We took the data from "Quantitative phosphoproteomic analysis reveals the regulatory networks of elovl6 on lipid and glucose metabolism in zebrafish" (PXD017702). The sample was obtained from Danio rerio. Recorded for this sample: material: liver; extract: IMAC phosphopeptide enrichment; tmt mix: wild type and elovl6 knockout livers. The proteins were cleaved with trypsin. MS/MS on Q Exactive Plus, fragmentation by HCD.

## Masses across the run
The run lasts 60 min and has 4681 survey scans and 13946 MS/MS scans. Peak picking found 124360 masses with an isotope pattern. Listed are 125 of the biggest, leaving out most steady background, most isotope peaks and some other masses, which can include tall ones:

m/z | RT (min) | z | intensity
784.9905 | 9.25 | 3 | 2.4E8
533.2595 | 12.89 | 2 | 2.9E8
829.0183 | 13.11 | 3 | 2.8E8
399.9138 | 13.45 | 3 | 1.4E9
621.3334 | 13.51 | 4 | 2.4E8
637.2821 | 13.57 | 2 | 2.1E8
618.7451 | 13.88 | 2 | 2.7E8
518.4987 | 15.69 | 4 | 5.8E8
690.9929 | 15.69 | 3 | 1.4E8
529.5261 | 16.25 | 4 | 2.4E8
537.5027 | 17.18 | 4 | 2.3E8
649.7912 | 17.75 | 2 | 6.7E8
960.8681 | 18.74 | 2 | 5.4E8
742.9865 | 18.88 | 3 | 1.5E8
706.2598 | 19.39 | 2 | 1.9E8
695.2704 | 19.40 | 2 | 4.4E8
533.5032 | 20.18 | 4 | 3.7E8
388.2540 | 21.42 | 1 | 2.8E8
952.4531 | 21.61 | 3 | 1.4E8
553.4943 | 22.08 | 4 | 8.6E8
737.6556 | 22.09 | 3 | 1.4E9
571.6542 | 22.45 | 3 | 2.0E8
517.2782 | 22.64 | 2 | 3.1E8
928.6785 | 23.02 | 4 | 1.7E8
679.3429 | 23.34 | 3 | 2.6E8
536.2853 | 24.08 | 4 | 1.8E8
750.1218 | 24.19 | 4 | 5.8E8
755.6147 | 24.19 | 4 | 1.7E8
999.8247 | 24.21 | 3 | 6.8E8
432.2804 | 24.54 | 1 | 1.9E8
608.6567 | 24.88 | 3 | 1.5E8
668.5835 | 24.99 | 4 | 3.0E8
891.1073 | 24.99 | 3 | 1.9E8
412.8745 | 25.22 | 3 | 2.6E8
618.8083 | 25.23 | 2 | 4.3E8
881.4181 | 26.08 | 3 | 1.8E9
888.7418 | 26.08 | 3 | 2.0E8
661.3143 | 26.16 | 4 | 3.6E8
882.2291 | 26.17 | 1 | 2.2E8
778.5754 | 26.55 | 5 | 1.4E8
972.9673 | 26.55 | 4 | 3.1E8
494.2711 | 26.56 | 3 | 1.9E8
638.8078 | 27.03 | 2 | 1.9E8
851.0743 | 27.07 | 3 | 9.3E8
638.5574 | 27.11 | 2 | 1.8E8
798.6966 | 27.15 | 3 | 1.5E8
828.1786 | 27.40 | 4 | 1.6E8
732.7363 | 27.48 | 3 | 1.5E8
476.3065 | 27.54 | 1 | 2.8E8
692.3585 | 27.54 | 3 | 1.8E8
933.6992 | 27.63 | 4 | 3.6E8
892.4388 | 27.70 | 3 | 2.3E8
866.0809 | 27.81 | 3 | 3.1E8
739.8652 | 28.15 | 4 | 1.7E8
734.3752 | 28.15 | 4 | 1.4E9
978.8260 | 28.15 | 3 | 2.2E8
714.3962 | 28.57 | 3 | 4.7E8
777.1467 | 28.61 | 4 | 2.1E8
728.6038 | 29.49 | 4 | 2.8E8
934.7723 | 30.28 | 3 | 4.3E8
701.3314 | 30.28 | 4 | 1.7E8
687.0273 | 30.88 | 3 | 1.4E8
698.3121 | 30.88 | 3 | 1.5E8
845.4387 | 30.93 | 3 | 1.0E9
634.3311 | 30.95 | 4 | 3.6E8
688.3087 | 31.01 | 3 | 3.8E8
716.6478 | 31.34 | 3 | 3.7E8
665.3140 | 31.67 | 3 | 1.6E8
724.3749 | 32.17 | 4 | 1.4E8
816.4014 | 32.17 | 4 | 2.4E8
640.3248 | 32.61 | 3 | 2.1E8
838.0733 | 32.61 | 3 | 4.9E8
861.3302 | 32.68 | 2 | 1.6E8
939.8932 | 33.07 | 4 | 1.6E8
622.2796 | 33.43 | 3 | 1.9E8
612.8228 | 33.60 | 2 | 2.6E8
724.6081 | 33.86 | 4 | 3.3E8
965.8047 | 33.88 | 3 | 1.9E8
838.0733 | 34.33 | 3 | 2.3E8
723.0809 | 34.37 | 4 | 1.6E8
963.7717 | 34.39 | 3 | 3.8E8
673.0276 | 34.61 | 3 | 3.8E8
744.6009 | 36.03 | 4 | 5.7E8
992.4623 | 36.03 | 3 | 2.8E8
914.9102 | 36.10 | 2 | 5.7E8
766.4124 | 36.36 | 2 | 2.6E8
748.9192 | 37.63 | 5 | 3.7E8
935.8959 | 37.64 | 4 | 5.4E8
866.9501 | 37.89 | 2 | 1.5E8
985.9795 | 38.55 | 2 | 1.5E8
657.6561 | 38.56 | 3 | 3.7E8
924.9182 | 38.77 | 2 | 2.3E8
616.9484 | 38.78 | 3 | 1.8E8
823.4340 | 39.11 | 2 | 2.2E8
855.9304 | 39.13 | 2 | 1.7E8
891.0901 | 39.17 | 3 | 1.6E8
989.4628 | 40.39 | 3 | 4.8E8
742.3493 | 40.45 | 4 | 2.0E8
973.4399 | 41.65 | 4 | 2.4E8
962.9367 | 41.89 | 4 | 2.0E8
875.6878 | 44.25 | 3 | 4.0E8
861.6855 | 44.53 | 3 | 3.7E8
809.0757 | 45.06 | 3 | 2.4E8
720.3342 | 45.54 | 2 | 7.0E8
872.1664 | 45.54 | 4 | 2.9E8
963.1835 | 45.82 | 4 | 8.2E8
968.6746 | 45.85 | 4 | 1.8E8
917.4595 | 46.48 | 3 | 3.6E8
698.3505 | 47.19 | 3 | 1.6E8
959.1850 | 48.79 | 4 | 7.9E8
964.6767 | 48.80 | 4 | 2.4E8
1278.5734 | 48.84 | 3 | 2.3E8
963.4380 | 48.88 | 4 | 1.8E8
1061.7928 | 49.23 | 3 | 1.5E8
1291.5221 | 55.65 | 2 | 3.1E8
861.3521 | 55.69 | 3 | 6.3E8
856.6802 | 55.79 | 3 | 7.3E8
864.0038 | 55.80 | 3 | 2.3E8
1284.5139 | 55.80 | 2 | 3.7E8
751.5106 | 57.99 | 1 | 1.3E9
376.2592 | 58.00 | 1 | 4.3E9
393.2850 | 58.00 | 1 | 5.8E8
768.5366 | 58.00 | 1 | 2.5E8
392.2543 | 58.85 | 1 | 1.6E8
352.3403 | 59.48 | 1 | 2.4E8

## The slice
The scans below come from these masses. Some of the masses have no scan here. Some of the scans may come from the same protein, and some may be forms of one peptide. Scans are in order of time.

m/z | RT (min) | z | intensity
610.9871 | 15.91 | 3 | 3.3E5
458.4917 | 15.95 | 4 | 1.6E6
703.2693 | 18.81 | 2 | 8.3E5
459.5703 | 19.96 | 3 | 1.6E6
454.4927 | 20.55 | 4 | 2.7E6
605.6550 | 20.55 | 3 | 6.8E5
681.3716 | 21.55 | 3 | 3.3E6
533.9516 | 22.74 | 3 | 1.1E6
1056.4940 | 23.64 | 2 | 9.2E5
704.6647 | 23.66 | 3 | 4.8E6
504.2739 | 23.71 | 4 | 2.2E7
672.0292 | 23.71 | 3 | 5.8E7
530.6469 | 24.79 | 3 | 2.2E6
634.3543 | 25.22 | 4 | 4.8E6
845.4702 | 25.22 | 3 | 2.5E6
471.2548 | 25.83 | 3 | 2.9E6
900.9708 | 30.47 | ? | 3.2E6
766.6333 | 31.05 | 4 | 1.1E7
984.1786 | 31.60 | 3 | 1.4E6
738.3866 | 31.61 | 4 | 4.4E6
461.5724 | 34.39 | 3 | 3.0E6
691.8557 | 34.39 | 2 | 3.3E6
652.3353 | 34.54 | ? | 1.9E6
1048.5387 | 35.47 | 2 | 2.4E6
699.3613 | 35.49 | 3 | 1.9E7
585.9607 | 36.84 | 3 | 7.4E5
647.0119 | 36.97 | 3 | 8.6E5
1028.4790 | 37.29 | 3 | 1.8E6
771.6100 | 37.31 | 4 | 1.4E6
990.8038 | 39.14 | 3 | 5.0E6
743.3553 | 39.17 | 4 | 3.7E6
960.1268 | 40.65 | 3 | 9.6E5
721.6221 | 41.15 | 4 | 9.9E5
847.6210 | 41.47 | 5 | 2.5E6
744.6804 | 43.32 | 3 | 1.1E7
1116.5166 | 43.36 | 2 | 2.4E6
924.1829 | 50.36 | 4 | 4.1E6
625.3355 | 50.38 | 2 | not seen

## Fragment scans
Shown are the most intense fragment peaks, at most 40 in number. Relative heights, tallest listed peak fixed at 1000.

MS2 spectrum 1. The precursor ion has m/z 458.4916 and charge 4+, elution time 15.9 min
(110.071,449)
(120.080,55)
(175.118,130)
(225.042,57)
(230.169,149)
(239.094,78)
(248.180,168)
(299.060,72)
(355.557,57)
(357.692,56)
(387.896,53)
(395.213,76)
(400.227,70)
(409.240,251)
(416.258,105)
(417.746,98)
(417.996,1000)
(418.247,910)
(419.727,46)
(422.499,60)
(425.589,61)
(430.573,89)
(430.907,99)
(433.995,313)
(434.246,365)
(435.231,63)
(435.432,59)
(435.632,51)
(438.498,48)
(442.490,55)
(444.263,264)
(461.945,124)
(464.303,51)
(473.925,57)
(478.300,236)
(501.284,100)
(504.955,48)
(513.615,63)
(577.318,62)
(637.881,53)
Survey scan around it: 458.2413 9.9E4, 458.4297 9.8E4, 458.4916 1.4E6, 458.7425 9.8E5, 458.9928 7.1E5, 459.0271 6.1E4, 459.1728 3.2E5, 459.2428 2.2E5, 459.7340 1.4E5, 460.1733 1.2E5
Proposed peptides:
  [+229.1629]-VDGPK[+229.1629]HS[+79.9663]LHM[+15.9949]R (secure)
From: Ras-related GTP-binding protein A isoform X1 (rraga, A0AC58H5R0)
Peaks accounted for:
y1 +R 175.118
b2 +[+229.1629]-VD 444.263
b3 +G 501.284
b5^2 +PK[+229.1629] 478.300
y3-CH4SO 395.213
b8-H3PO4^2 637.881
precursor-H3PO4^4 433.995
precursor-CH4SO^4 442.490
imm(H) 110.071
intact tag 230.169
precursor-H3PO4^4 13C 434.246

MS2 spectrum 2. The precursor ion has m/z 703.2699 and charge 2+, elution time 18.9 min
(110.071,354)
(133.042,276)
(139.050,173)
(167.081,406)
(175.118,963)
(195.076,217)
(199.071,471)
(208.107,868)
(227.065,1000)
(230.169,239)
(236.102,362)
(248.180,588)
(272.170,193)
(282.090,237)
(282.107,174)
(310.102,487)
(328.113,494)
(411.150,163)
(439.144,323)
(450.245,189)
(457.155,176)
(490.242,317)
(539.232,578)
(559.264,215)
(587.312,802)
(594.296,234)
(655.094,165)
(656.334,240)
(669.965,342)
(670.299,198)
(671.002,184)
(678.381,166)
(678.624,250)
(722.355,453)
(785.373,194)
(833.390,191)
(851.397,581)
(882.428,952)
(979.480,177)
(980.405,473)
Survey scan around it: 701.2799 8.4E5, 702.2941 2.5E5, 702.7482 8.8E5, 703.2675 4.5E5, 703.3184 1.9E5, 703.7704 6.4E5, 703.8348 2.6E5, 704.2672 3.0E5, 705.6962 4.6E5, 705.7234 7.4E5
Proposed peptides: no confident match

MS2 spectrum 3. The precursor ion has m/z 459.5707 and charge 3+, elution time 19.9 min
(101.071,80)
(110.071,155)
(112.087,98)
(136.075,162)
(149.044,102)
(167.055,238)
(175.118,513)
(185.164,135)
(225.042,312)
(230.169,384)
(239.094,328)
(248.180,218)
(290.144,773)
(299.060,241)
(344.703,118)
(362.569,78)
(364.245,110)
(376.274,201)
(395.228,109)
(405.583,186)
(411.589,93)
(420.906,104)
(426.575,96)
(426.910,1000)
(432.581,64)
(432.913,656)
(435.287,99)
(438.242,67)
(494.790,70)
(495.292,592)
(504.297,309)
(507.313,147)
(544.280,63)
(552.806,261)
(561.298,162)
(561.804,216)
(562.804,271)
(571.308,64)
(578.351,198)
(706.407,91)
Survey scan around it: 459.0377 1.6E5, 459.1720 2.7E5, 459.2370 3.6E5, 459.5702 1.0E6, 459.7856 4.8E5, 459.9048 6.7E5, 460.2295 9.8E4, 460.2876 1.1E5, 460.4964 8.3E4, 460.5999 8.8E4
Proposed peptides:
  [+229.1629]-AK[+229.1629]S[+79.9663]FDDR (uncertain)
From: Retinitis pigmentosa GTPase regulator b isoform X1 (rpgrb, A0AC58GQP1), if the peptide is right
Peaks accounted for:
y1 +R 175.118
y2 +D 290.144
b5^2 544.280
b3-H3PO4^2 364.245
b5-H3PO4^2 495.292
b6-H3PO4^2 552.806
precursor-H3PO4^3 426.910
imm(R-NH3) 112.087
intact tag 230.169

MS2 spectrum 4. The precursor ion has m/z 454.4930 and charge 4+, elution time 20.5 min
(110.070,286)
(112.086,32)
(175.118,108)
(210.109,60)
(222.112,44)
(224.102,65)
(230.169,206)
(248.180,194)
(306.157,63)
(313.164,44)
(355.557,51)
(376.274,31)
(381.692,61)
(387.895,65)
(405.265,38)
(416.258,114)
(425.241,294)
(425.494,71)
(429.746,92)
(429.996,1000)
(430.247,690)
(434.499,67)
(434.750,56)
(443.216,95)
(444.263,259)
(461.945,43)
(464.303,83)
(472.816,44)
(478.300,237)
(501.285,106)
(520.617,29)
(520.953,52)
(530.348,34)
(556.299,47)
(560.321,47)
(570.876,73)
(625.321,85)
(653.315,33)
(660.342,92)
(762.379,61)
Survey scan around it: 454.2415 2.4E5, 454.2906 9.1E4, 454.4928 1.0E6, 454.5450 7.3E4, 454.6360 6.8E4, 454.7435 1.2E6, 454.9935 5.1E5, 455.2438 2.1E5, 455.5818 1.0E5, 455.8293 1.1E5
Against scan 1, the neutral mass is about 15.99 Da lighter. Shared peaks include scan 1's b2, b3, b5^2 and y1.
Proposed peptides:
  [+229.1629]-VDGPK[+229.1629]HS[+79.9663]LHMR (secure)
From: Ras-related GTP-binding protein A isoform X1 (rraga, A0AC58H5R0)
Peaks accounted for:
y1 +R 175.118
y2 +M 306.157
y3 +H 443.216
y3^2 222.112
y4 +L 556.299
b2 +[+229.1629]-VD 444.263
b3 +G 501.285
b5^2 +PK[+229.1629] 478.300
y5-H3PO4 625.321
y5-H3PO4^2 313.164
y6-H3PO4 762.379
y6-H3PO4^2 381.692
y7-H3PO4^2 560.321
precursor-H3PO4^4 429.996
imm(H) 110.070
imm(R-NH3) 112.086
intact tag 230.169
precursor-H3PO4^4 13C 430.247

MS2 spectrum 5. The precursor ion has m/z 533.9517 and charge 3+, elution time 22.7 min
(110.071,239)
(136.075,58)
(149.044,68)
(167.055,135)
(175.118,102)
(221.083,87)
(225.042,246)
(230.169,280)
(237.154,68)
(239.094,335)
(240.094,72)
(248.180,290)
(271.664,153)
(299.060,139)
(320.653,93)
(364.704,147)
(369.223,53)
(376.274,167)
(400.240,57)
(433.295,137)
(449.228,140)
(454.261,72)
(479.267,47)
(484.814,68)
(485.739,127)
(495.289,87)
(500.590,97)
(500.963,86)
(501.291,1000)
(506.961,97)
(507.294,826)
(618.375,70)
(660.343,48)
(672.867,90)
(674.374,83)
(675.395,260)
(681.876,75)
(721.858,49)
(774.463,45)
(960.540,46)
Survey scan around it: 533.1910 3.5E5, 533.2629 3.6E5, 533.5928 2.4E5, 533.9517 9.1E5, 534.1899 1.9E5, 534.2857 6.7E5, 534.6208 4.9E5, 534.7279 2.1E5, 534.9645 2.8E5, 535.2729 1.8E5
Proposed peptides:
  [+229.1629]-SRS[+79.9663]WVGGQGK[+229.1629] (probable)
  [+229.1629]-S[+79.9663]RSWVGGQGK[+229.1629] (outside chance)
From: Protein CLEC16A isoform X1 (clec16a, A0A8M2BBF3)
Peaks accounted for, taking the likeliest candidate:
y1 +K[+229.1629] 376.274
y2 +G 433.295
y4 +GQ 618.375
y5 +G 675.395
y6 +V 774.463
y7 +W 960.540
b2^2 +[+229.1629]-SR 237.154
b3^2 +S[+79.9663] 320.653
b3-H3PO4^2 271.664
b4-H3PO4^2 364.704
precursor-H3PO4^3 501.291
intact tag 230.169

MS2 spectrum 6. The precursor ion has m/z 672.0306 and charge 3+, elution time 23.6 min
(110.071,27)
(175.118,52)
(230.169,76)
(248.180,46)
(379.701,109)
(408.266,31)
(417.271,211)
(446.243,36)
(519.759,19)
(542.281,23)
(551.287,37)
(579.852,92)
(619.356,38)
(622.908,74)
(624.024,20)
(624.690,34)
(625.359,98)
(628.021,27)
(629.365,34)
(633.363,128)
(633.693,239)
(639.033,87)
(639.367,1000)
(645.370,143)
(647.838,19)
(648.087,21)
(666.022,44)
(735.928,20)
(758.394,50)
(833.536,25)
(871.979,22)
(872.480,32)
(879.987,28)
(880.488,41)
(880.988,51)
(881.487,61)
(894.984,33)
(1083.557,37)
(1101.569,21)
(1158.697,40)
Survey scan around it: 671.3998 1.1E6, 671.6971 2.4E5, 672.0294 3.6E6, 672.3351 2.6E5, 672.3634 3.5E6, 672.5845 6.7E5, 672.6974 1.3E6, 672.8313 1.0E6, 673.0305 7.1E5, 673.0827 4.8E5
Proposed peptides:
  [+229.1629]-TDRSS[+79.9663]PIDLSTK[+229.1629]R (favoured)
  [+229.1629]-TDRS[+79.9663]SPIDLSTK[+229.1629]R (outside chance)
From: E3 SUMO-protein ligase RanBP2 isoform X1 (ranbp2, A0AC58GFB4)
Peaks accounted for, taking the likeliest candidate:
y1 +R 175.118
y5 833.536
y5^2 417.271
y8 +PID 1158.697
y8^2 579.852
b2 +[+229.1629]-TD 446.243
y5-H2O^2 408.266
y11-H3PO4^2 735.928
b5-H3PO4 758.394
b5-H3PO4^2 379.701
b8-H3PO4 1083.557
b8-H3PO4^2 542.281
precursor-H3PO4^3 639.367
precursor-H2O^3 666.022
intact tag 230.169

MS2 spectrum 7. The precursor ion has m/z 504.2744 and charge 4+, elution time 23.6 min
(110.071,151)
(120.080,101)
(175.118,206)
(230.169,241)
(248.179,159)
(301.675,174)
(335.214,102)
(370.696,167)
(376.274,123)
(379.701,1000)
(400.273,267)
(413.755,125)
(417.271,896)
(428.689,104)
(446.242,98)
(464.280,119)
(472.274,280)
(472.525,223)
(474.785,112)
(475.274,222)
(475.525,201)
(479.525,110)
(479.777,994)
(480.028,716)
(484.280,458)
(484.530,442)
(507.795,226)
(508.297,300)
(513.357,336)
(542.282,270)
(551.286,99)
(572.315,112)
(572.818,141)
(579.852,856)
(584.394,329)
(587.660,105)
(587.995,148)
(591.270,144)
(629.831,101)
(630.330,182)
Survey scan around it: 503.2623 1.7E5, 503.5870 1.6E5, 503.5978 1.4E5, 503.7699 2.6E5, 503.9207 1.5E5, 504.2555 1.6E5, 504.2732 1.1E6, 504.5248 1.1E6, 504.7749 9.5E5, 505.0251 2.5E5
Proposed peptides:
  [+229.1629]-TDRSS[+79.9663]PIDLSTK[+229.1629]R (probable)
  [+229.1629]-TDRS[+79.9663]SPIDLSTK[+229.1629]R (outside chance)
From: E3 SUMO-protein ligase RanBP2 isoform X1 (ranbp2, A0AC58GFB4)
Peaks accounted for, taking the likeliest candidate:
y1 +R 175.118
y5^2 417.271
y6^2 +D 474.785
y8^2 +PI 579.852
b2 +[+229.1629]-TD 446.242
b3^2 +R 301.675
b5^2 +SS[+79.9663] 428.689
b8^2 +PID 591.270
b5-H3PO4^2 379.701
b8-H3PO4^2 542.282
precursor-H3PO4^4 479.777
intact tag 230.169
precursor-H3PO4^4 13C 480.028

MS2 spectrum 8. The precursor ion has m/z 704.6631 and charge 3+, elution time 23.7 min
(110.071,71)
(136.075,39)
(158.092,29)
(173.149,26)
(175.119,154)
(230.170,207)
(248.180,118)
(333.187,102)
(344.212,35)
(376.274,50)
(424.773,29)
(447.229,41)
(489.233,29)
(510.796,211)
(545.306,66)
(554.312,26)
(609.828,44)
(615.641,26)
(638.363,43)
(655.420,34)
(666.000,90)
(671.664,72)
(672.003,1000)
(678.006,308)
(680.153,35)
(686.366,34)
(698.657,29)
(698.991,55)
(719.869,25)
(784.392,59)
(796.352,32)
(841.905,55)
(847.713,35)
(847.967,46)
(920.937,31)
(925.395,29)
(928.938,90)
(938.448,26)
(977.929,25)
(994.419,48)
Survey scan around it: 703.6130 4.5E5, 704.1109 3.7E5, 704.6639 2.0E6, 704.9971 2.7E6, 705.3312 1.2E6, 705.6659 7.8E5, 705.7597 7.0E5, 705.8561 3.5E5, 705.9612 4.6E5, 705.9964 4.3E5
Proposed peptides:
  [+229.1629]-NFK[+229.1629]GDS[+79.9663]EGYENSAR (secure)
From: LLGL scribble cell polarity complex component 2 (llgl2, Q7SZE3)
Peaks accounted for:
y1 +R 175.119
y3 +SA 333.187
y4 +N 447.229
y7 +GYE 796.352
y8 +E 925.395
b1 +[+229.1629]-N 344.212
b3^2 +FK[+229.1629] 424.773
b5^2 +GD 510.796
y1-NH3 158.092
y9-H3PO4 994.419
b6-H3PO4^2 545.306
b7-H3PO4^2 609.828
b9-H3PO4^2 719.869
b10-H3PO4^2 784.392
precursor-H3PO4^3 672.003
precursor-H2O^3 698.657
precursor-NH3^3 698.991
imm(Y) 136.075
intact tag 230.170

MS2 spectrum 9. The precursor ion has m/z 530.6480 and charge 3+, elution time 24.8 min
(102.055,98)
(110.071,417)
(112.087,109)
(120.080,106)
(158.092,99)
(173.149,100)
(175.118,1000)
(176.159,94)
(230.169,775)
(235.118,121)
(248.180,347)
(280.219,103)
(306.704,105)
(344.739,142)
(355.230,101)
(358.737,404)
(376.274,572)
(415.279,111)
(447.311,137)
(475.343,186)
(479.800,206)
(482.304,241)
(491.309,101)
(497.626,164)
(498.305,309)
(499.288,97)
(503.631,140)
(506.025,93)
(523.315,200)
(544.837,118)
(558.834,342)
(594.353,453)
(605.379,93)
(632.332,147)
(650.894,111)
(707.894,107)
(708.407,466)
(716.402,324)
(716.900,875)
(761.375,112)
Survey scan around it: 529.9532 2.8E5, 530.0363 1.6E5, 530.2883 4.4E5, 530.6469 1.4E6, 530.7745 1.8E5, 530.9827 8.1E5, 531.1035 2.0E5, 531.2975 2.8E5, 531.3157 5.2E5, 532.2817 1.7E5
Proposed peptides:
  [+229.1629]-K[+229.1629]EIESAALDR (secure)
From: WW domain-binding protein 4 (wbp4, A0AC36HI11)
Peaks accounted for:
y1 +R 175.118
y6 632.332
y7 +E 761.375
b2^2 +[+229.1629]-K[+229.1629]E 358.737
b3^2 +I 415.279
b4^2 +E 479.800
b5^2 +S 523.315
b6^2 +A 558.834
b7^2 +A 594.353
b8^2 +L 650.894
b9^2 +D 708.407
y1-NH3 158.092
imm(E) 102.055
imm(R-NH3) 112.087
intact tag 230.169

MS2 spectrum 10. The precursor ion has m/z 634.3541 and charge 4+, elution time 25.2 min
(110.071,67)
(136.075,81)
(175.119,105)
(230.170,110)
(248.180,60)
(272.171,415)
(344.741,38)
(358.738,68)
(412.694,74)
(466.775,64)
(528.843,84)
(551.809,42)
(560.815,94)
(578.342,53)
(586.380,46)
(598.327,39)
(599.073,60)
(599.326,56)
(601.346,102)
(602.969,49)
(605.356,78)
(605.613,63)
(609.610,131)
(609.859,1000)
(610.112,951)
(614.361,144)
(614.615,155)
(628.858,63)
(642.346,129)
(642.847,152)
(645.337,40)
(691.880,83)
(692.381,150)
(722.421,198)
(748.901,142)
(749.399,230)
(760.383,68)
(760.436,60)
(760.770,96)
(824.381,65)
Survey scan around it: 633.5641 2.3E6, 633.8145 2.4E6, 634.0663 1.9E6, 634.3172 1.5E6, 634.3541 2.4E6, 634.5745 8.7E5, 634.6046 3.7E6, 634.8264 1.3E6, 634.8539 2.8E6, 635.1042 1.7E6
Proposed peptides:
  [+229.1629]-EK[+229.1629]PVNETQLSGPK[+229.1629]S[+79.9663]PR (probable)
From: Uncharacterized protein crybg1a isoform X1 (crybg1a, A0ACD6B641)
Peaks accounted for:
y1 +R 175.119
y2 +P 272.171
b2^2 +[+229.1629]-EK[+229.1629] 358.738
b6^2 578.342
precursor-H3PO4^4 609.859
intact tag 230.170
precursor-H3PO4^4 13C 610.112

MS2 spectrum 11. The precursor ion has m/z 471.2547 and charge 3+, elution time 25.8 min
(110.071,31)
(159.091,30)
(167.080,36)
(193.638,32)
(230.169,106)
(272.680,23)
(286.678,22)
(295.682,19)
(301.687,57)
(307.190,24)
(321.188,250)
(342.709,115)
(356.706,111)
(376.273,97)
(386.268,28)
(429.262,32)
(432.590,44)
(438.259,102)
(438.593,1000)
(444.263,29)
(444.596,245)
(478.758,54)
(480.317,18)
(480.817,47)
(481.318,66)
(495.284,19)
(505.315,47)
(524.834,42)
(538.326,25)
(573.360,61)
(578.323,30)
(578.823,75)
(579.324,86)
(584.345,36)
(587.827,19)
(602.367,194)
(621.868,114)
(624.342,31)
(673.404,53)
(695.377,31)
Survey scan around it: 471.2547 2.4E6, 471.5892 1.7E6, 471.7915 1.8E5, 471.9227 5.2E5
Proposed peptides:
  [+229.1629]-RWS[+79.9663]APEK[+229.1629] (secure)
From: Ataxin-1 (atxn1b, A0AC58HHS5)
Peaks accounted for:
y1 +K[+229.1629] 376.273
y2 +E 505.315
y3 +P 602.367
y3^2 301.687
y4 +A 673.404
b1 +[+229.1629]-R 386.268
b1^2 193.638
b2^2 +W 286.678
b3-H3PO4^2 321.188
b4-H3PO4^2 356.706
precursor-H3PO4^3 438.593
imm(W) 159.091
intact tag 230.169

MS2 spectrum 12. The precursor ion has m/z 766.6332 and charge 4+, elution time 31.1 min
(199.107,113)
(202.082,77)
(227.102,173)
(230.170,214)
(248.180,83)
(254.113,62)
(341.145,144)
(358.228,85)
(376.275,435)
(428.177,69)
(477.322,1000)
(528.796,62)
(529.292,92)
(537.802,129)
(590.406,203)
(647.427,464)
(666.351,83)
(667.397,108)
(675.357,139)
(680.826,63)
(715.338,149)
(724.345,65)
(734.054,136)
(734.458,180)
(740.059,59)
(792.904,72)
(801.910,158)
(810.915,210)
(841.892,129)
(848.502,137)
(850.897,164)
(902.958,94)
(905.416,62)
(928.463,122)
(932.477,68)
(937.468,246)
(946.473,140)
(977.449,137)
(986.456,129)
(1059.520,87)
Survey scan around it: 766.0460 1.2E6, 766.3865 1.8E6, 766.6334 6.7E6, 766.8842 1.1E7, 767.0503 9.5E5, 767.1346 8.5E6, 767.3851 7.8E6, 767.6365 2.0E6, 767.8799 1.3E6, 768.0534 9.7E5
Proposed peptides:
  [+229.1629]-QS[+79.9663]FSEDK[+229.1629]SPSSPSSPENSGLTK[+229.1629] (uncertain)
  [+229.1629]-QSFS[+79.9663]EDK[+229.1629]SPSSPSSPENSGLTK[+229.1629] (outside chance)
  [+229.1629]-QSFSEDK[+229.1629]S[+79.9663]PSSPSSPENSGLTK[+229.1629] (outside chance)
From: Uncharacterized protein crybg1a isoform X1 (crybg1a, A0ACD6B641)
Peaks accounted for, taking the likeliest candidate:
y1 +K[+229.1629] 376.275
y2 +T 477.322
y3 +L 590.406
y4 +G 647.427
y5 +S 734.458
y6 +N 848.502
y8^2 +PE 537.802
b1 +[+229.1629]-Q 358.228
b7^2 680.826
b8^2 +S 724.345
y8-H2O^2 528.796
y8-NH3^2 529.292
b6-H3PO4 905.416
b8-H3PO4^2 675.357
b8-H2O^2 715.338
b11-H3PO4^2 810.915
b11-H2O^2 850.897
b13-H3PO4^2 902.958
b14-H3PO4^2 946.473
b14-H2O^2 986.456
b16-H3PO4^2 1059.520
PE-CO internal 199.107
NS internal 202.082
PE internal 227.102
PEN internal 341.145
SPEN internal 428.177
intact tag 230.170

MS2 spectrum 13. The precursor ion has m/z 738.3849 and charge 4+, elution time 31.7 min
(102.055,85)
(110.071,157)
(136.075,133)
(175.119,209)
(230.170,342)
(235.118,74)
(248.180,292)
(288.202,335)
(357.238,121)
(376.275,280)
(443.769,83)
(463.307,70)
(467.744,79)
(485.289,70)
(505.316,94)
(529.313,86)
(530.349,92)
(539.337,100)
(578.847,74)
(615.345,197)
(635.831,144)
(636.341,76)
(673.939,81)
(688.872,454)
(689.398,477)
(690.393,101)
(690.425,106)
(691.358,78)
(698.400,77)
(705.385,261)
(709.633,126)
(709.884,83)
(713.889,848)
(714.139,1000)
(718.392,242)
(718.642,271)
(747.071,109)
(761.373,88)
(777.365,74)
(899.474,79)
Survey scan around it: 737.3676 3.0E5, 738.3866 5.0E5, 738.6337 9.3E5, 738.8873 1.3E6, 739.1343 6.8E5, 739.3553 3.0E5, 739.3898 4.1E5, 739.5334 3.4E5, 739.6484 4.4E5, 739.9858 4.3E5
Proposed peptides:
  [+229.1629]-K[+229.1629]GS[+79.9663]MVNVNPTNTRPVSDTPEIR (probable)
From: non-specific serine/threonine protein kinase (mink1, A0A8M9QDG2)
Peaks accounted for:
y1 +R 175.119
y2 +I 288.202
y5 +TPE 615.345
y11^2 635.831
b3-H3PO4^2 357.238
b6-H3PO4^2 529.313
b7-H3PO4^2 578.847
precursor-H3PO4^4 713.889
imm(E) 102.055
intact tag 230.170
precursor-H3PO4^4 13C 714.139

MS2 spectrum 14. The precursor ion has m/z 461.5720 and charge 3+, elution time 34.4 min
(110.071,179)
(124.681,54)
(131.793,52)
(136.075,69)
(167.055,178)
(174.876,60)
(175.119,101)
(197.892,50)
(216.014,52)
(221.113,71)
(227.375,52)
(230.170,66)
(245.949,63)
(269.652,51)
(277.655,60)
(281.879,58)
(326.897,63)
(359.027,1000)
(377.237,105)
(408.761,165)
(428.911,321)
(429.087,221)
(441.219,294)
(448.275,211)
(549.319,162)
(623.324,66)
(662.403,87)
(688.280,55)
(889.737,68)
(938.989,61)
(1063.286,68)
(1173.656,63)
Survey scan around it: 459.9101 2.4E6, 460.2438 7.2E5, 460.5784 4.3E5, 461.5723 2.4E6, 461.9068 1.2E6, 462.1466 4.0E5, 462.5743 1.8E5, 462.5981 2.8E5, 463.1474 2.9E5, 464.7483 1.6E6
Proposed peptides:
  [+229.1629]-FATLS[+79.9663]LHER (secure)
From: WD repeat-containing protein 20 (wdr20a, E7FA76)
Peaks accounted for:
y1 +R 175.119
y3 +HE 441.219
y3^2 221.113
y4^2 +L 277.655
b1 +[+229.1629]-F 377.237
b2 +A 448.275
b3 +T 549.319
b4 +L 662.403
y5-H3PO4 623.324
precursor-H3PO4^3 428.911
imm(H) 110.071
intact tag 230.170

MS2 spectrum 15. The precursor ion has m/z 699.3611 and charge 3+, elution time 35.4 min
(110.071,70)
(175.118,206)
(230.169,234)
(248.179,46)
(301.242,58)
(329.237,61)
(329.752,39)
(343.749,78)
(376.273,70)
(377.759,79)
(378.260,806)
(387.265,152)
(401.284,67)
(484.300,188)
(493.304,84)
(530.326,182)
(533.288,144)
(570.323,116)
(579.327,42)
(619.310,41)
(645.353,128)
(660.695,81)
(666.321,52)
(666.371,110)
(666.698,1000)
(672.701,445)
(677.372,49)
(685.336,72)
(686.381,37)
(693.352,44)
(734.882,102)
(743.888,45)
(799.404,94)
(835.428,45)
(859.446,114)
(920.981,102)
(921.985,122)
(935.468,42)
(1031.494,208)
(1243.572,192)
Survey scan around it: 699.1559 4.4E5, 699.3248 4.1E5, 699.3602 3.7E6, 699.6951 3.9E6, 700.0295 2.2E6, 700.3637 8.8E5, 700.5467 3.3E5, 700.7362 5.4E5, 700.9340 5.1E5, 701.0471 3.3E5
Proposed peptides:
  [+229.1629]-VK[+229.1629]S[+79.9663]PDGDVDDELLR (secure)
From: Uncharacterized protein si:dkeyp-121d4.3 isoform X1 (si:dkeyp-121d4.3, A0ACD6B5J0)
Peaks accounted for:
y1 +R 175.118
y3 +LL 401.284
y4 +E 530.326
y5 +D 645.353
y7 +VD 859.446
y9 +GD 1031.494
y11 +PD 1243.572
b1 +[+229.1629]-V 329.237
b2^2 +K[+229.1629] 343.749
b5^2 +S[+79.9663]PD 533.288
b7^2 +GD 619.310
y13-H3PO4^2 835.428
b3-H3PO4^2 378.260
b5-H3PO4^2 484.300
b7-H3PO4^2 570.323
b9-H3PO4^2 677.372
b10-H3PO4^2 734.882
b11-H3PO4^2 799.404
a1 301.242
precursor-H3PO4^3 666.698
precursor-H2O^3 693.352
intact tag 230.169

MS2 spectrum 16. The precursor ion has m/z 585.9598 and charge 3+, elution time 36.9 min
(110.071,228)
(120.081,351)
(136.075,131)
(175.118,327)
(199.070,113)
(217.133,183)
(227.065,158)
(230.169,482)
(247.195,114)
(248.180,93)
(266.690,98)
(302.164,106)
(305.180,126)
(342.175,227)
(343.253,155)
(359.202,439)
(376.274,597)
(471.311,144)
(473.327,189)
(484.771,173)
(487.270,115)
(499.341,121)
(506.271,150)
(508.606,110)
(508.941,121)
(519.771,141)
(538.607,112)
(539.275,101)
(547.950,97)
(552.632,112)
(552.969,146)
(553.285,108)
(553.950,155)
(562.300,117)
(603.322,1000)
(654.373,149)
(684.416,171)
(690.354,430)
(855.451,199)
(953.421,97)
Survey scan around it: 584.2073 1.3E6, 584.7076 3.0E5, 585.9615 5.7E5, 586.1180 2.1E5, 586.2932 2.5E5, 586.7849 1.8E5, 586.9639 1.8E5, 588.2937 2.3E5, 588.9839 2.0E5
Proposed peptides:
  [+229.1629]-IQS[+79.9663]NSNLSPFPSR (favoured)
  [+229.1629]-IQSNS[+79.9663]NLSPFPSR (outside chance)
From: FERM, ARHGEF and pleckstrin domain-containing protein 1 (farp1, A0A8M6Z6P5)
Peaks accounted for, taking the likeliest candidate:
y1 +R 175.118
y3 +PS 359.202
y4 +F 506.271
y5 +P 603.322
y5^2 302.164
y6 +S 690.354
b1 +[+229.1629]-I 343.253
b2 +Q 471.311
b6 953.421
y3-NH3 342.175
b4-H3PO4 654.373
b6-H3PO4 855.451
imm(F) 120.081
intact tag 230.169

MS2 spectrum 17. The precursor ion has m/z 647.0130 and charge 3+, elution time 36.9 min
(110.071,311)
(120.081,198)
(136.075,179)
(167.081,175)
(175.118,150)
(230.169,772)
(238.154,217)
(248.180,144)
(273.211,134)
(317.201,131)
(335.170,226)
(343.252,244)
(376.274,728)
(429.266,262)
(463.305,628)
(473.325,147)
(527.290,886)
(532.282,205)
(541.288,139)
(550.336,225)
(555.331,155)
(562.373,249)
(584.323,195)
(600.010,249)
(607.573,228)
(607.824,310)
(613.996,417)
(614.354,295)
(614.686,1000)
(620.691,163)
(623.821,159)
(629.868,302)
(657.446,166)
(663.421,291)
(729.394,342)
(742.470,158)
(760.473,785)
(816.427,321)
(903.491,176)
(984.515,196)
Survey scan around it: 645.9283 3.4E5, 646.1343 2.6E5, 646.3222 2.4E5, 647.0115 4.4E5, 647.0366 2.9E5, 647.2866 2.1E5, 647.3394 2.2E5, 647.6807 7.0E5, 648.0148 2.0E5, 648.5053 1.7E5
Proposed peptides:
  [+229.1629]-LPDSSSVS[+79.9663]PPTVSK[+229.1629] (secure)
From: Myocardin-related transcription factor B isoform X1 (mrtfbb, A0AB32TL33)
Peaks accounted for:
y1 +K[+229.1629] 376.274
y2 +S 463.305
y3 +V 562.373
y4 +T 663.421
y5 +P 760.473
y6^2 +P 429.266
b1 +[+229.1629]-L 343.252
b3 +PD 555.331
b5 +SS 729.394
b6 +S 816.427
b8-H3PO4 984.515
precursor-H3PO4^3 614.354
intact tag 230.169

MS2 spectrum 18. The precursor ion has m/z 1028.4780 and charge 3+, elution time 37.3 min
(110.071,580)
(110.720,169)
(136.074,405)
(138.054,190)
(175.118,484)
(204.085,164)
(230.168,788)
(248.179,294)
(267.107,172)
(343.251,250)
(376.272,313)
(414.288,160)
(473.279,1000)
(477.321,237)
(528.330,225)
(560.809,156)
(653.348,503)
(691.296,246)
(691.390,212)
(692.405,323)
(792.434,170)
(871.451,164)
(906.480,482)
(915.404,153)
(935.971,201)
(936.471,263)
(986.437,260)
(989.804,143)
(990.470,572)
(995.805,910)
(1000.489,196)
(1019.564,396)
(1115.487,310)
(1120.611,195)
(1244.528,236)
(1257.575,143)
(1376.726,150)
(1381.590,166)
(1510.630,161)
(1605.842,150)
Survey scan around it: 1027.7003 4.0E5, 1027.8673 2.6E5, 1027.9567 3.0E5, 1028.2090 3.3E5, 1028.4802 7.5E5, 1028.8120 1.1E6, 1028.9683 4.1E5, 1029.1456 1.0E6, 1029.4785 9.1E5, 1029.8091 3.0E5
Proposed peptides:
  [+229.1629]-LANYTNITQGAVEHEEAES[+79.9663]EDGIQR (secure)
From: a variant or close relative of Solute carrier family 12 member 6 isoform X1 (slc12a6, A0AC58G2H4)
Peaks accounted for:
y1 +R 175.118
y4 +GIQ 473.279
b1 +[+229.1629]-L 343.251
b2 +A 414.288
b3 +N 528.330
b4 +Y 691.390
b5 +T 792.434
b6 +N 906.480
b7 +I 1019.564
b8 +T 1120.611
b11 +QGA 1376.726
b14^2 +VEH 871.451
b15^2 +E 935.971
b16^2 +E 1000.489
y8-H3PO4 915.404
y9-H3PO4 986.437
y10-H3PO4 1115.487
y11-H3PO4 1244.528
y12-H3PO4 1381.590
y12-H3PO4^2 691.296
y13-H3PO4 1510.630
precursor-H3PO4^3 995.805
EH internal 267.107
imm(H) 110.071
imm(Y) 136.074
intact tag 230.168
b15^2 13C 936.471

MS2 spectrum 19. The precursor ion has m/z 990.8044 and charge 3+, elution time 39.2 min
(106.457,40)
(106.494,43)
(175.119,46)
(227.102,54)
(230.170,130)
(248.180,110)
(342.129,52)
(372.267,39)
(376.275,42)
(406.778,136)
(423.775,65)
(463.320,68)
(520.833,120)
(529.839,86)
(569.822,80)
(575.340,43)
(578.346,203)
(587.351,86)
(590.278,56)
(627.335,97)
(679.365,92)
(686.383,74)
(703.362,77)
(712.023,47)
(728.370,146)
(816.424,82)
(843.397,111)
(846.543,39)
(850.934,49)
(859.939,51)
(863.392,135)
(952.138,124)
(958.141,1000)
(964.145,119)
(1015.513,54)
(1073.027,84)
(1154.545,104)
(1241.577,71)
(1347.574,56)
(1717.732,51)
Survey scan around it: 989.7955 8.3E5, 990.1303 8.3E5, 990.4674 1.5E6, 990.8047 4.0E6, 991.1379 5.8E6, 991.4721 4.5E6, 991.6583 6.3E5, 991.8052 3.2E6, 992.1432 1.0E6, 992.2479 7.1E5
Proposed peptides:
  [+229.1629]-RK[+229.1629]S[+79.9663]IDDSEMESPVDDVFYSGR (secure)
From: Nuclear factor I/Xb isoform X14 (nfixb, A0AC58IZG7)
Peaks accounted for:
y1 +R 175.119
y6 728.370
y7 +D 843.397
y10 +PVD 1154.545
y11 +S 1241.577
y15 1717.732
b2^2 +[+229.1629]-RK[+229.1629] 372.267
b5^2 +S[+79.9663]ID 569.822
b6^2 +D 627.335
b3-H3PO4^2 406.778
b4-H3PO4^2 463.320
b5-H3PO4^2 520.833
b6-H3PO4^2 578.346
b8-H3PO4^2 686.383
b10-H3PO4^2 816.424
b11-H3PO4^2 859.939
b14-H3PO4^2 1015.513
b15-H3PO4^2 1073.027
precursor-H3PO4^3 958.141
intact tag 230.170

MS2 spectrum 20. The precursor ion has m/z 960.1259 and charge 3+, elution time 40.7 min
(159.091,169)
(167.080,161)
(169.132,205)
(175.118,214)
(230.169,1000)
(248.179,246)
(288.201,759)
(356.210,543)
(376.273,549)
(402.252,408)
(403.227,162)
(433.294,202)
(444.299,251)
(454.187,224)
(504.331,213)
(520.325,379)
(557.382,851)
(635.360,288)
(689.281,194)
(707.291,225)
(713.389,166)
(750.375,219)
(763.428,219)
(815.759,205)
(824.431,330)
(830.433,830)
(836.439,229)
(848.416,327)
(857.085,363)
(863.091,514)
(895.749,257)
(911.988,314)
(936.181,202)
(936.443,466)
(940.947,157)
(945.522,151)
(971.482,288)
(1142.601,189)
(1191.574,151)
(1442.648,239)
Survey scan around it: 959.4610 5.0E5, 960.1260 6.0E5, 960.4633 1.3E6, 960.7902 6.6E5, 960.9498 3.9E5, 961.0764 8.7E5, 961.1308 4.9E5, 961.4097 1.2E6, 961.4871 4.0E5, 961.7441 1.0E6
Proposed peptides:
  [+229.1629]-TLLPSGM[+15.9949]QS[+79.9663]PVGGGGDQGGGSGGPVDLR (probable)
From: Histone deacetylase (hdac5, A0A8M3AQU0)
Peaks accounted for:
y1 +R 175.118
y2 +L 288.201
y3 +D 403.227
y7 713.389
y11 971.482
y17 1442.648
b2 +[+229.1629]-TL 444.299
b3 +L 557.382
b7 945.522
b9-H3PO4 1142.601
intact tag 230.169

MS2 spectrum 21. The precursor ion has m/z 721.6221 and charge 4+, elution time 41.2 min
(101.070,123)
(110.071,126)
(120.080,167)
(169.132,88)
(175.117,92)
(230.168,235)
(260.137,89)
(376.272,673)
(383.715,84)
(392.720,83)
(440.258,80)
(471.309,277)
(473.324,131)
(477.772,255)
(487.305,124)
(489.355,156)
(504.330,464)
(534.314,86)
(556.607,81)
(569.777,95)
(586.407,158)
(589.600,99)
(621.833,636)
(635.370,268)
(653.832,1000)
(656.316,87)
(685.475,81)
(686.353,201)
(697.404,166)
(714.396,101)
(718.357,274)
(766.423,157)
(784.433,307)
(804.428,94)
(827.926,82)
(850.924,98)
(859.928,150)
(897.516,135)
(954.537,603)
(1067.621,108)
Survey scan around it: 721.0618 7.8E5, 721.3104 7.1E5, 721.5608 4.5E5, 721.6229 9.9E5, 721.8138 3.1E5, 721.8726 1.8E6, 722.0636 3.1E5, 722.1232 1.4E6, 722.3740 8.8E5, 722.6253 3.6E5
Proposed peptides:
  [+229.1629]-LGAPESLGIS[+79.9663]TLEPGQRPPTM[+15.9949]PPGR (uncertain)
  [+229.1629]-LGAPESLGIST[+79.9663]LEPGQRPPTM[+15.9949]PPGR (outside chance)
From: FERM, ARHGEF and pleckstrin domain-containing protein 1 (farp1, A0A8M6Z6P5)
Peaks accounted for, taking the likeliest candidate:
y1 +R 175.117
y12^2 653.832
y13^2 +E 718.357
b3 +[+229.1629]-LGA 471.309
b5 +PE 697.404
b6 +S 784.433
b7 +L 897.516
b8 +G 954.537
b9 +I 1067.621
y6-H2O 656.316
y8-CH4SO 804.428
y12-CH4SO^2 621.833
y13-CH4SO^2 686.353
y16-H3PO4^2 859.928
b6-H2O 766.423
imm(Q) 101.070
intact tag 230.168

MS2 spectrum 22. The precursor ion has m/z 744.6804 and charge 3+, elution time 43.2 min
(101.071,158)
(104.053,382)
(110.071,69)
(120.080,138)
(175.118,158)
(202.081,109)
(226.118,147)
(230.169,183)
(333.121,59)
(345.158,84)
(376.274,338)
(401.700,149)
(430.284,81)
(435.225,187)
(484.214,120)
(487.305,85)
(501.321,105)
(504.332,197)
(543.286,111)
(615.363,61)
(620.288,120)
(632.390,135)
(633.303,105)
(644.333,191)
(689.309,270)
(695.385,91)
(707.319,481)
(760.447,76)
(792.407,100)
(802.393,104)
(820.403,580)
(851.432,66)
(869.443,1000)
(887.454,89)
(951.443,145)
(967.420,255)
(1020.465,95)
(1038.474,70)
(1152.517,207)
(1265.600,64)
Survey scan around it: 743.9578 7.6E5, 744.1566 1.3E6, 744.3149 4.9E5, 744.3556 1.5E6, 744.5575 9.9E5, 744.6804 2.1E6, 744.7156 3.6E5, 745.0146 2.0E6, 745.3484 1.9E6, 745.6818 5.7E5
Proposed peptides:
  [+229.1629]-GDSMSIMSNLPQTGS[+79.9663]LER (probable)
From: non-specific serine/threonine protein kinase (mink1, A0A8M9QDG2)
Peaks accounted for:
y1 +R 175.118
y8 967.420
y8^2 484.214
b4 620.288
b5 +S 707.319
b6 +I 820.403
b7 +M 951.443
b8 +S 1038.474
b9 +N 1152.517
b10 +L 1265.600
y5-H3PO4 543.286
y6-H3PO4 644.333
y8-H3PO4 869.443
y8-H3PO4^2 435.225
b5-H2O 689.309
b6-H2O 802.393
b8-H2O 1020.465
a6 792.407
SN internal 202.081
PQ internal 226.118
MSN internal 333.121
imm(Q) 101.071
imm(M) 104.053
intact tag 230.169

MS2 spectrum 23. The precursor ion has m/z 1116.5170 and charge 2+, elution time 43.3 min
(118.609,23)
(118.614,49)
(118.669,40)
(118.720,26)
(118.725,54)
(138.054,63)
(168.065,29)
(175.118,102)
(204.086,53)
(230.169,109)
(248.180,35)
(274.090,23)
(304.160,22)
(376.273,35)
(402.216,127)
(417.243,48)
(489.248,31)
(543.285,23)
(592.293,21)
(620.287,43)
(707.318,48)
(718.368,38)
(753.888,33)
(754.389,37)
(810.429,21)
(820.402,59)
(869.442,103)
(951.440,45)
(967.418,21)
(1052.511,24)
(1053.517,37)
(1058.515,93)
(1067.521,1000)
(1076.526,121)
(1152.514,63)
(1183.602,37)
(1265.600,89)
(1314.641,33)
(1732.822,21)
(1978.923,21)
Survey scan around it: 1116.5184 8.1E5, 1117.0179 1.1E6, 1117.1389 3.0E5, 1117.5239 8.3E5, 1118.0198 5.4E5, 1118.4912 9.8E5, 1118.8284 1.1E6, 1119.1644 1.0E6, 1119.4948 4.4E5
Same neutral mass as scan 22, in a different charge state and at about the same time. Recurring here: scan 22's b4, b5, b6, b7, b9, b10, y1 and y8.
Proposed peptides:
  [+229.1629]-GDSMSIMSNLPQTGS[+79.9663]LER (probable)
  [+229.1629]-GDSMSIMSNLPQT[+79.9663]GSLER (outside chance)
From: non-specific serine/threonine protein kinase (mink1, A0A8M9QDG2)
Peaks accounted for, taking the likeliest candidate:
y1 +R 175.118
y2 +E 304.160
y3 +L 417.243
y8 967.418
b2 +[+229.1629]-GD 402.216
b3 +S 489.248
b4 +M 620.287
b5 +S 707.318
b6 +I 820.402
b7 +M 951.440
b9 +SN 1152.514
b10 +L 1265.600
y5-H3PO4 543.285
y8-H3PO4 869.442
y11-H3PO4 1183.602
y12-H3PO4 1314.641
y16-H3PO4 1732.822
a4 592.293
precursor-H3PO4^2 1067.521
intact tag 230.169

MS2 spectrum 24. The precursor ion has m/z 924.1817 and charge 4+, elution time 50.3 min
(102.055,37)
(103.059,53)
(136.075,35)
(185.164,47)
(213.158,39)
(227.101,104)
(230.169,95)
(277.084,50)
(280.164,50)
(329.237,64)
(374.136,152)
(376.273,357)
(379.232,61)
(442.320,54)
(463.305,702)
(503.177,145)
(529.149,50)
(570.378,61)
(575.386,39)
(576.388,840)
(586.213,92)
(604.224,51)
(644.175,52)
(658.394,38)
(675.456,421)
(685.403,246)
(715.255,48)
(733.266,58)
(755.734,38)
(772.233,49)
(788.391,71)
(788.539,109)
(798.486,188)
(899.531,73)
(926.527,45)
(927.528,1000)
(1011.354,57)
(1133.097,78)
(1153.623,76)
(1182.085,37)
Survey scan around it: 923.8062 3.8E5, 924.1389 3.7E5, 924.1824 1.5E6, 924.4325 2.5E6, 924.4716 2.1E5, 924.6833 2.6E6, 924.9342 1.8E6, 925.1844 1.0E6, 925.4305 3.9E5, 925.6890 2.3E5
Proposed peptides:
  [+229.1629]-VLQDLEPEM[+15.9949]ETEYDVDS[+79.9663]DNDDQLVLSK[+229.1629] (uncertain)
  [+229.1629]-VLQDLEPEM[+15.9949]ET[+79.9663]EYDVDSDNDDQLVLSK[+229.1629] (outside chance)
  [+229.1629]-VLQDLEPEM[+15.9949]ETEY[+79.9663]DVDSDNDDQLVLSK[+229.1629] (outside chance)
From: Uncharacterized protein si:dkeyp-121d4.3 isoform X1 (si:dkeyp-121d4.3, A0ACD6B5J0)
Peaks accounted for, taking the likeliest candidate:
y1 +K[+229.1629] 376.273
y2 +S 463.305
y3 +L 576.388
y4 +V 675.456
y5 +L 788.539
b1 +[+229.1629]-V 329.237
b2 +L 442.320
b3 +Q 570.378
b4 +D 685.403
b5 +L 798.486
b6 +E 927.528
b8 +PE 1153.623
a6 899.531
LV-CO internal 185.164
LV internal 213.158
EP internal 227.101
EM[+15.9949] internal 277.084
PEM[+15.9949] internal 374.136
EPEM[+15.9949] internal 503.177
PEM[+15.9949]ET internal 604.224
PEM[+15.9949]ETE internal 733.266
imm(E) 102.055
imm(Y) 136.075
intact tag 230.169

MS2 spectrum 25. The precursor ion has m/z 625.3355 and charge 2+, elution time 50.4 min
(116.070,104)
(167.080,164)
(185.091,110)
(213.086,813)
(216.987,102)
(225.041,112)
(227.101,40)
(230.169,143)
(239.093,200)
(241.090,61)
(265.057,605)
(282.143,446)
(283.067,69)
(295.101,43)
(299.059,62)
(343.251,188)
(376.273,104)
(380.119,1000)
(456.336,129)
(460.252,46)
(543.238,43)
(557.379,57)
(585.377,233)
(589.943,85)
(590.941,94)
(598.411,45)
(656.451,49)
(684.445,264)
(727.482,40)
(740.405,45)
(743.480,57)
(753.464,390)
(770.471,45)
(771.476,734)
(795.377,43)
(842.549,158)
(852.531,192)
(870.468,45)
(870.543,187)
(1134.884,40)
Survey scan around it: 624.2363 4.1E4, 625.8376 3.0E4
Proposed peptides:
  [+229.1629]-LLEVSVPS[+79.9663]P (secure)
From: Unconventional myosin-Ib (myo1b, A0A8M1RIU5)
Peaks accounted for:
y1 +P 116.070
y2 +S[+79.9663] 283.067
y3 +P 380.119
b1 +[+229.1629]-L 343.251
b2 +L 456.336
b3 +E 585.377
b4 +V 684.445
b5 +S 771.476
b6 +V 870.543
y2-H3PO4 185.091
y2-H2O 265.057
y3-H3PO4 282.143
b5-H2O 753.464
b6-H2O 852.531
a3 557.379
a4 656.451
a5 743.480
a6 842.549
intact tag 230.169

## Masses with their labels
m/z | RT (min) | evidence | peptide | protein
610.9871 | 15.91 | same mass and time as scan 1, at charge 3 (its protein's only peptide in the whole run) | [+229.1629]-VDGPK[+229.1629]HS[+79.9663]LHM[+15.9949]R | rraga (rests on one peptide)
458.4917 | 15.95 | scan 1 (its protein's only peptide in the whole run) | [+229.1629]-VDGPK[+229.1629]HS[+79.9663]LHM[+15.9949]R | rraga (rests on one peptide)
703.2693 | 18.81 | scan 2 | not assigned | -
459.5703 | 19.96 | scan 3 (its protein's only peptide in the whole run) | [+229.1629]-AK[+229.1629]S[+79.9663]FDDR (only a guess) | rpgrb, if the peptide is right (rests on one peptide)
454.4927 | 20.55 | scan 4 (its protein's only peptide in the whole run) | [+229.1629]-VDGPK[+229.1629]HS[+79.9663]LHMR | rraga (rests on one peptide)
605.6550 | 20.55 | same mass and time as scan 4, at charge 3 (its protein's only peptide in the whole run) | [+229.1629]-VDGPK[+229.1629]HS[+79.9663]LHMR | rraga (rests on one peptide)
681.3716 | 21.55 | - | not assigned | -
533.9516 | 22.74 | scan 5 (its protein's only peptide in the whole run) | [+229.1629]-SRS[+79.9663]WVGGQGK[+229.1629] (site uncertain) | clec16a (rests on one peptide)
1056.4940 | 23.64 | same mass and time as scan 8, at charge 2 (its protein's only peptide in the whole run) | [+229.1629]-NFK[+229.1629]GDS[+79.9663]EGYENSAR | llgl2 (rests on one peptide)
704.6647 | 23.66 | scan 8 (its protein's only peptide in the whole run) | [+229.1629]-NFK[+229.1629]GDS[+79.9663]EGYENSAR | llgl2 (rests on one peptide)
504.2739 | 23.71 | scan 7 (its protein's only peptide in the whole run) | [+229.1629]-TDRSS[+79.9663]PIDLSTK[+229.1629]R (site uncertain) | ranbp2 (rests on one peptide)
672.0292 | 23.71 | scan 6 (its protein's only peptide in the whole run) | [+229.1629]-TDRSS[+79.9663]PIDLSTK[+229.1629]R (site uncertain) | ranbp2 (rests on one peptide)
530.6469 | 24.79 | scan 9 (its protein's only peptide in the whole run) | [+229.1629]-K[+229.1629]EIESAALDR | wbp4 (rests on one peptide)
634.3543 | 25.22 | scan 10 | [+229.1629]-EK[+229.1629]PVNETQLSGPK[+229.1629]S[+79.9663]PR | crybg1a
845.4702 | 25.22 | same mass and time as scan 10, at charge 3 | [+229.1629]-EK[+229.1629]PVNETQLSGPK[+229.1629]S[+79.9663]PR | crybg1a
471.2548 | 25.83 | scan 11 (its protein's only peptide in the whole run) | [+229.1629]-RWS[+79.9663]APEK[+229.1629] | atxn1b (rests on one peptide)
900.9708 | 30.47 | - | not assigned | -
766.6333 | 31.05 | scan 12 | [+229.1629]-QS[+79.9663]FSEDK[+229.1629]SPSSPSSPENSGLTK[+229.1629] (site uncertain) | crybg1a
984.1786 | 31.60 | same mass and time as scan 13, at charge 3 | [+229.1629]-K[+229.1629]GS[+79.9663]MVNVNPTNTRPVSDTPEIR | mink1
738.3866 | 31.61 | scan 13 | [+229.1629]-K[+229.1629]GS[+79.9663]MVNVNPTNTRPVSDTPEIR | mink1
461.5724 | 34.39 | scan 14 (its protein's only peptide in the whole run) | [+229.1629]-FATLS[+79.9663]LHER | wdr20a (rests on one peptide)
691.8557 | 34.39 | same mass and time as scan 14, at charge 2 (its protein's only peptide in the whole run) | [+229.1629]-FATLS[+79.9663]LHER | wdr20a (rests on one peptide)
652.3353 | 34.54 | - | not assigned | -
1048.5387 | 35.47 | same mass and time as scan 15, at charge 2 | [+229.1629]-VK[+229.1629]S[+79.9663]PDGDVDDELLR | si:dkeyp-121d4.3
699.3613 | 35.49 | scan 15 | [+229.1629]-VK[+229.1629]S[+79.9663]PDGDVDDELLR | si:dkeyp-121d4.3
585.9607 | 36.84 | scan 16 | [+229.1629]-IQS[+79.9663]NSNLSPFPSR (site uncertain) | farp1
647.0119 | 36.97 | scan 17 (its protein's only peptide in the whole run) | [+229.1629]-LPDSSSVS[+79.9663]PPTVSK[+229.1629] | mrtfbb (rests on one peptide)
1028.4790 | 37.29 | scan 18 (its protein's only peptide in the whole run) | [+229.1629]-LANYTNITQGAVEHEEAES[+79.9663]EDGIQR | a variant or close relative of slc12a6 (rests on one peptide)
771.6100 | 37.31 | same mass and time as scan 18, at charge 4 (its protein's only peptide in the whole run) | [+229.1629]-LANYTNITQGAVEHEEAES[+79.9663]EDGIQR | a variant or close relative of slc12a6 (rests on one peptide)
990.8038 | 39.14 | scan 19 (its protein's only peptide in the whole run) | [+229.1629]-RK[+229.1629]S[+79.9663]IDDSEMESPVDDVFYSGR | nfixb (rests on one peptide)
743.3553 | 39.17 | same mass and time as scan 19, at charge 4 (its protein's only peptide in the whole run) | [+229.1629]-RK[+229.1629]S[+79.9663]IDDSEMESPVDDVFYSGR | nfixb (rests on one peptide)
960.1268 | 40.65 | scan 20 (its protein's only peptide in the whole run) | [+229.1629]-TLLPSGM[+15.9949]QS[+79.9663]PVGGGGDQGGGSGGPVDLR | hdac5 (rests on one peptide)
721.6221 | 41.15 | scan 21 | [+229.1629]-LGAPESLGIS[+79.9663]TLEPGQRPPTM[+15.9949]PPGR (site uncertain) | farp1
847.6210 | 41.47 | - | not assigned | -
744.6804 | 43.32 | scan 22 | [+229.1629]-GDSMSIMSNLPQTGS[+79.9663]LER | mink1
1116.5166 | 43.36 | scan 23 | [+229.1629]-GDSMSIMSNLPQTGS[+79.9663]LER (site uncertain) | mink1
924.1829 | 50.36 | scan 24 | [+229.1629]-VLQDLEPEM[+15.9949]ETEYDVDS[+79.9663]DNDDQLVLSK[+229.1629] (site uncertain) | si:dkeyp-121d4.3
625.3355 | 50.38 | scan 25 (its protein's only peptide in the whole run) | [+229.1629]-LLEVSVPS[+79.9663]P | myo1b (rests on one peptide)

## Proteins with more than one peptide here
- Scans 10 and 12: 2 peptides of Uncharacterized protein crybg1a isoform X1 (crybg1a, A0ACD6B641). These scans cover residues 804-825 and 894-909 of its 2843 residues.
- Scans 13, 22 and 23: 2 peptides of non-specific serine/threonine protein kinase (mink1, A0A8M9QDG2). These scans cover residues 731-748 and 973-994 of its 1314 residues.
- Scans 15 and 24: 2 peptides of Uncharacterized protein si:dkeyp-121d4.3 isoform X1 (si:dkeyp-121d4.3, A0ACD6B5J0). These scans cover residues 883-896 and 1065-1091 of its 2021 residues.
- Scans 16 and 21: 2 peptides of FERM, ARHGEF and pleckstrin domain-containing protein 1 (farp1, A0A8M6Z6P5). These scans cover residues 15-39 and 370-382 of its 1041 residues.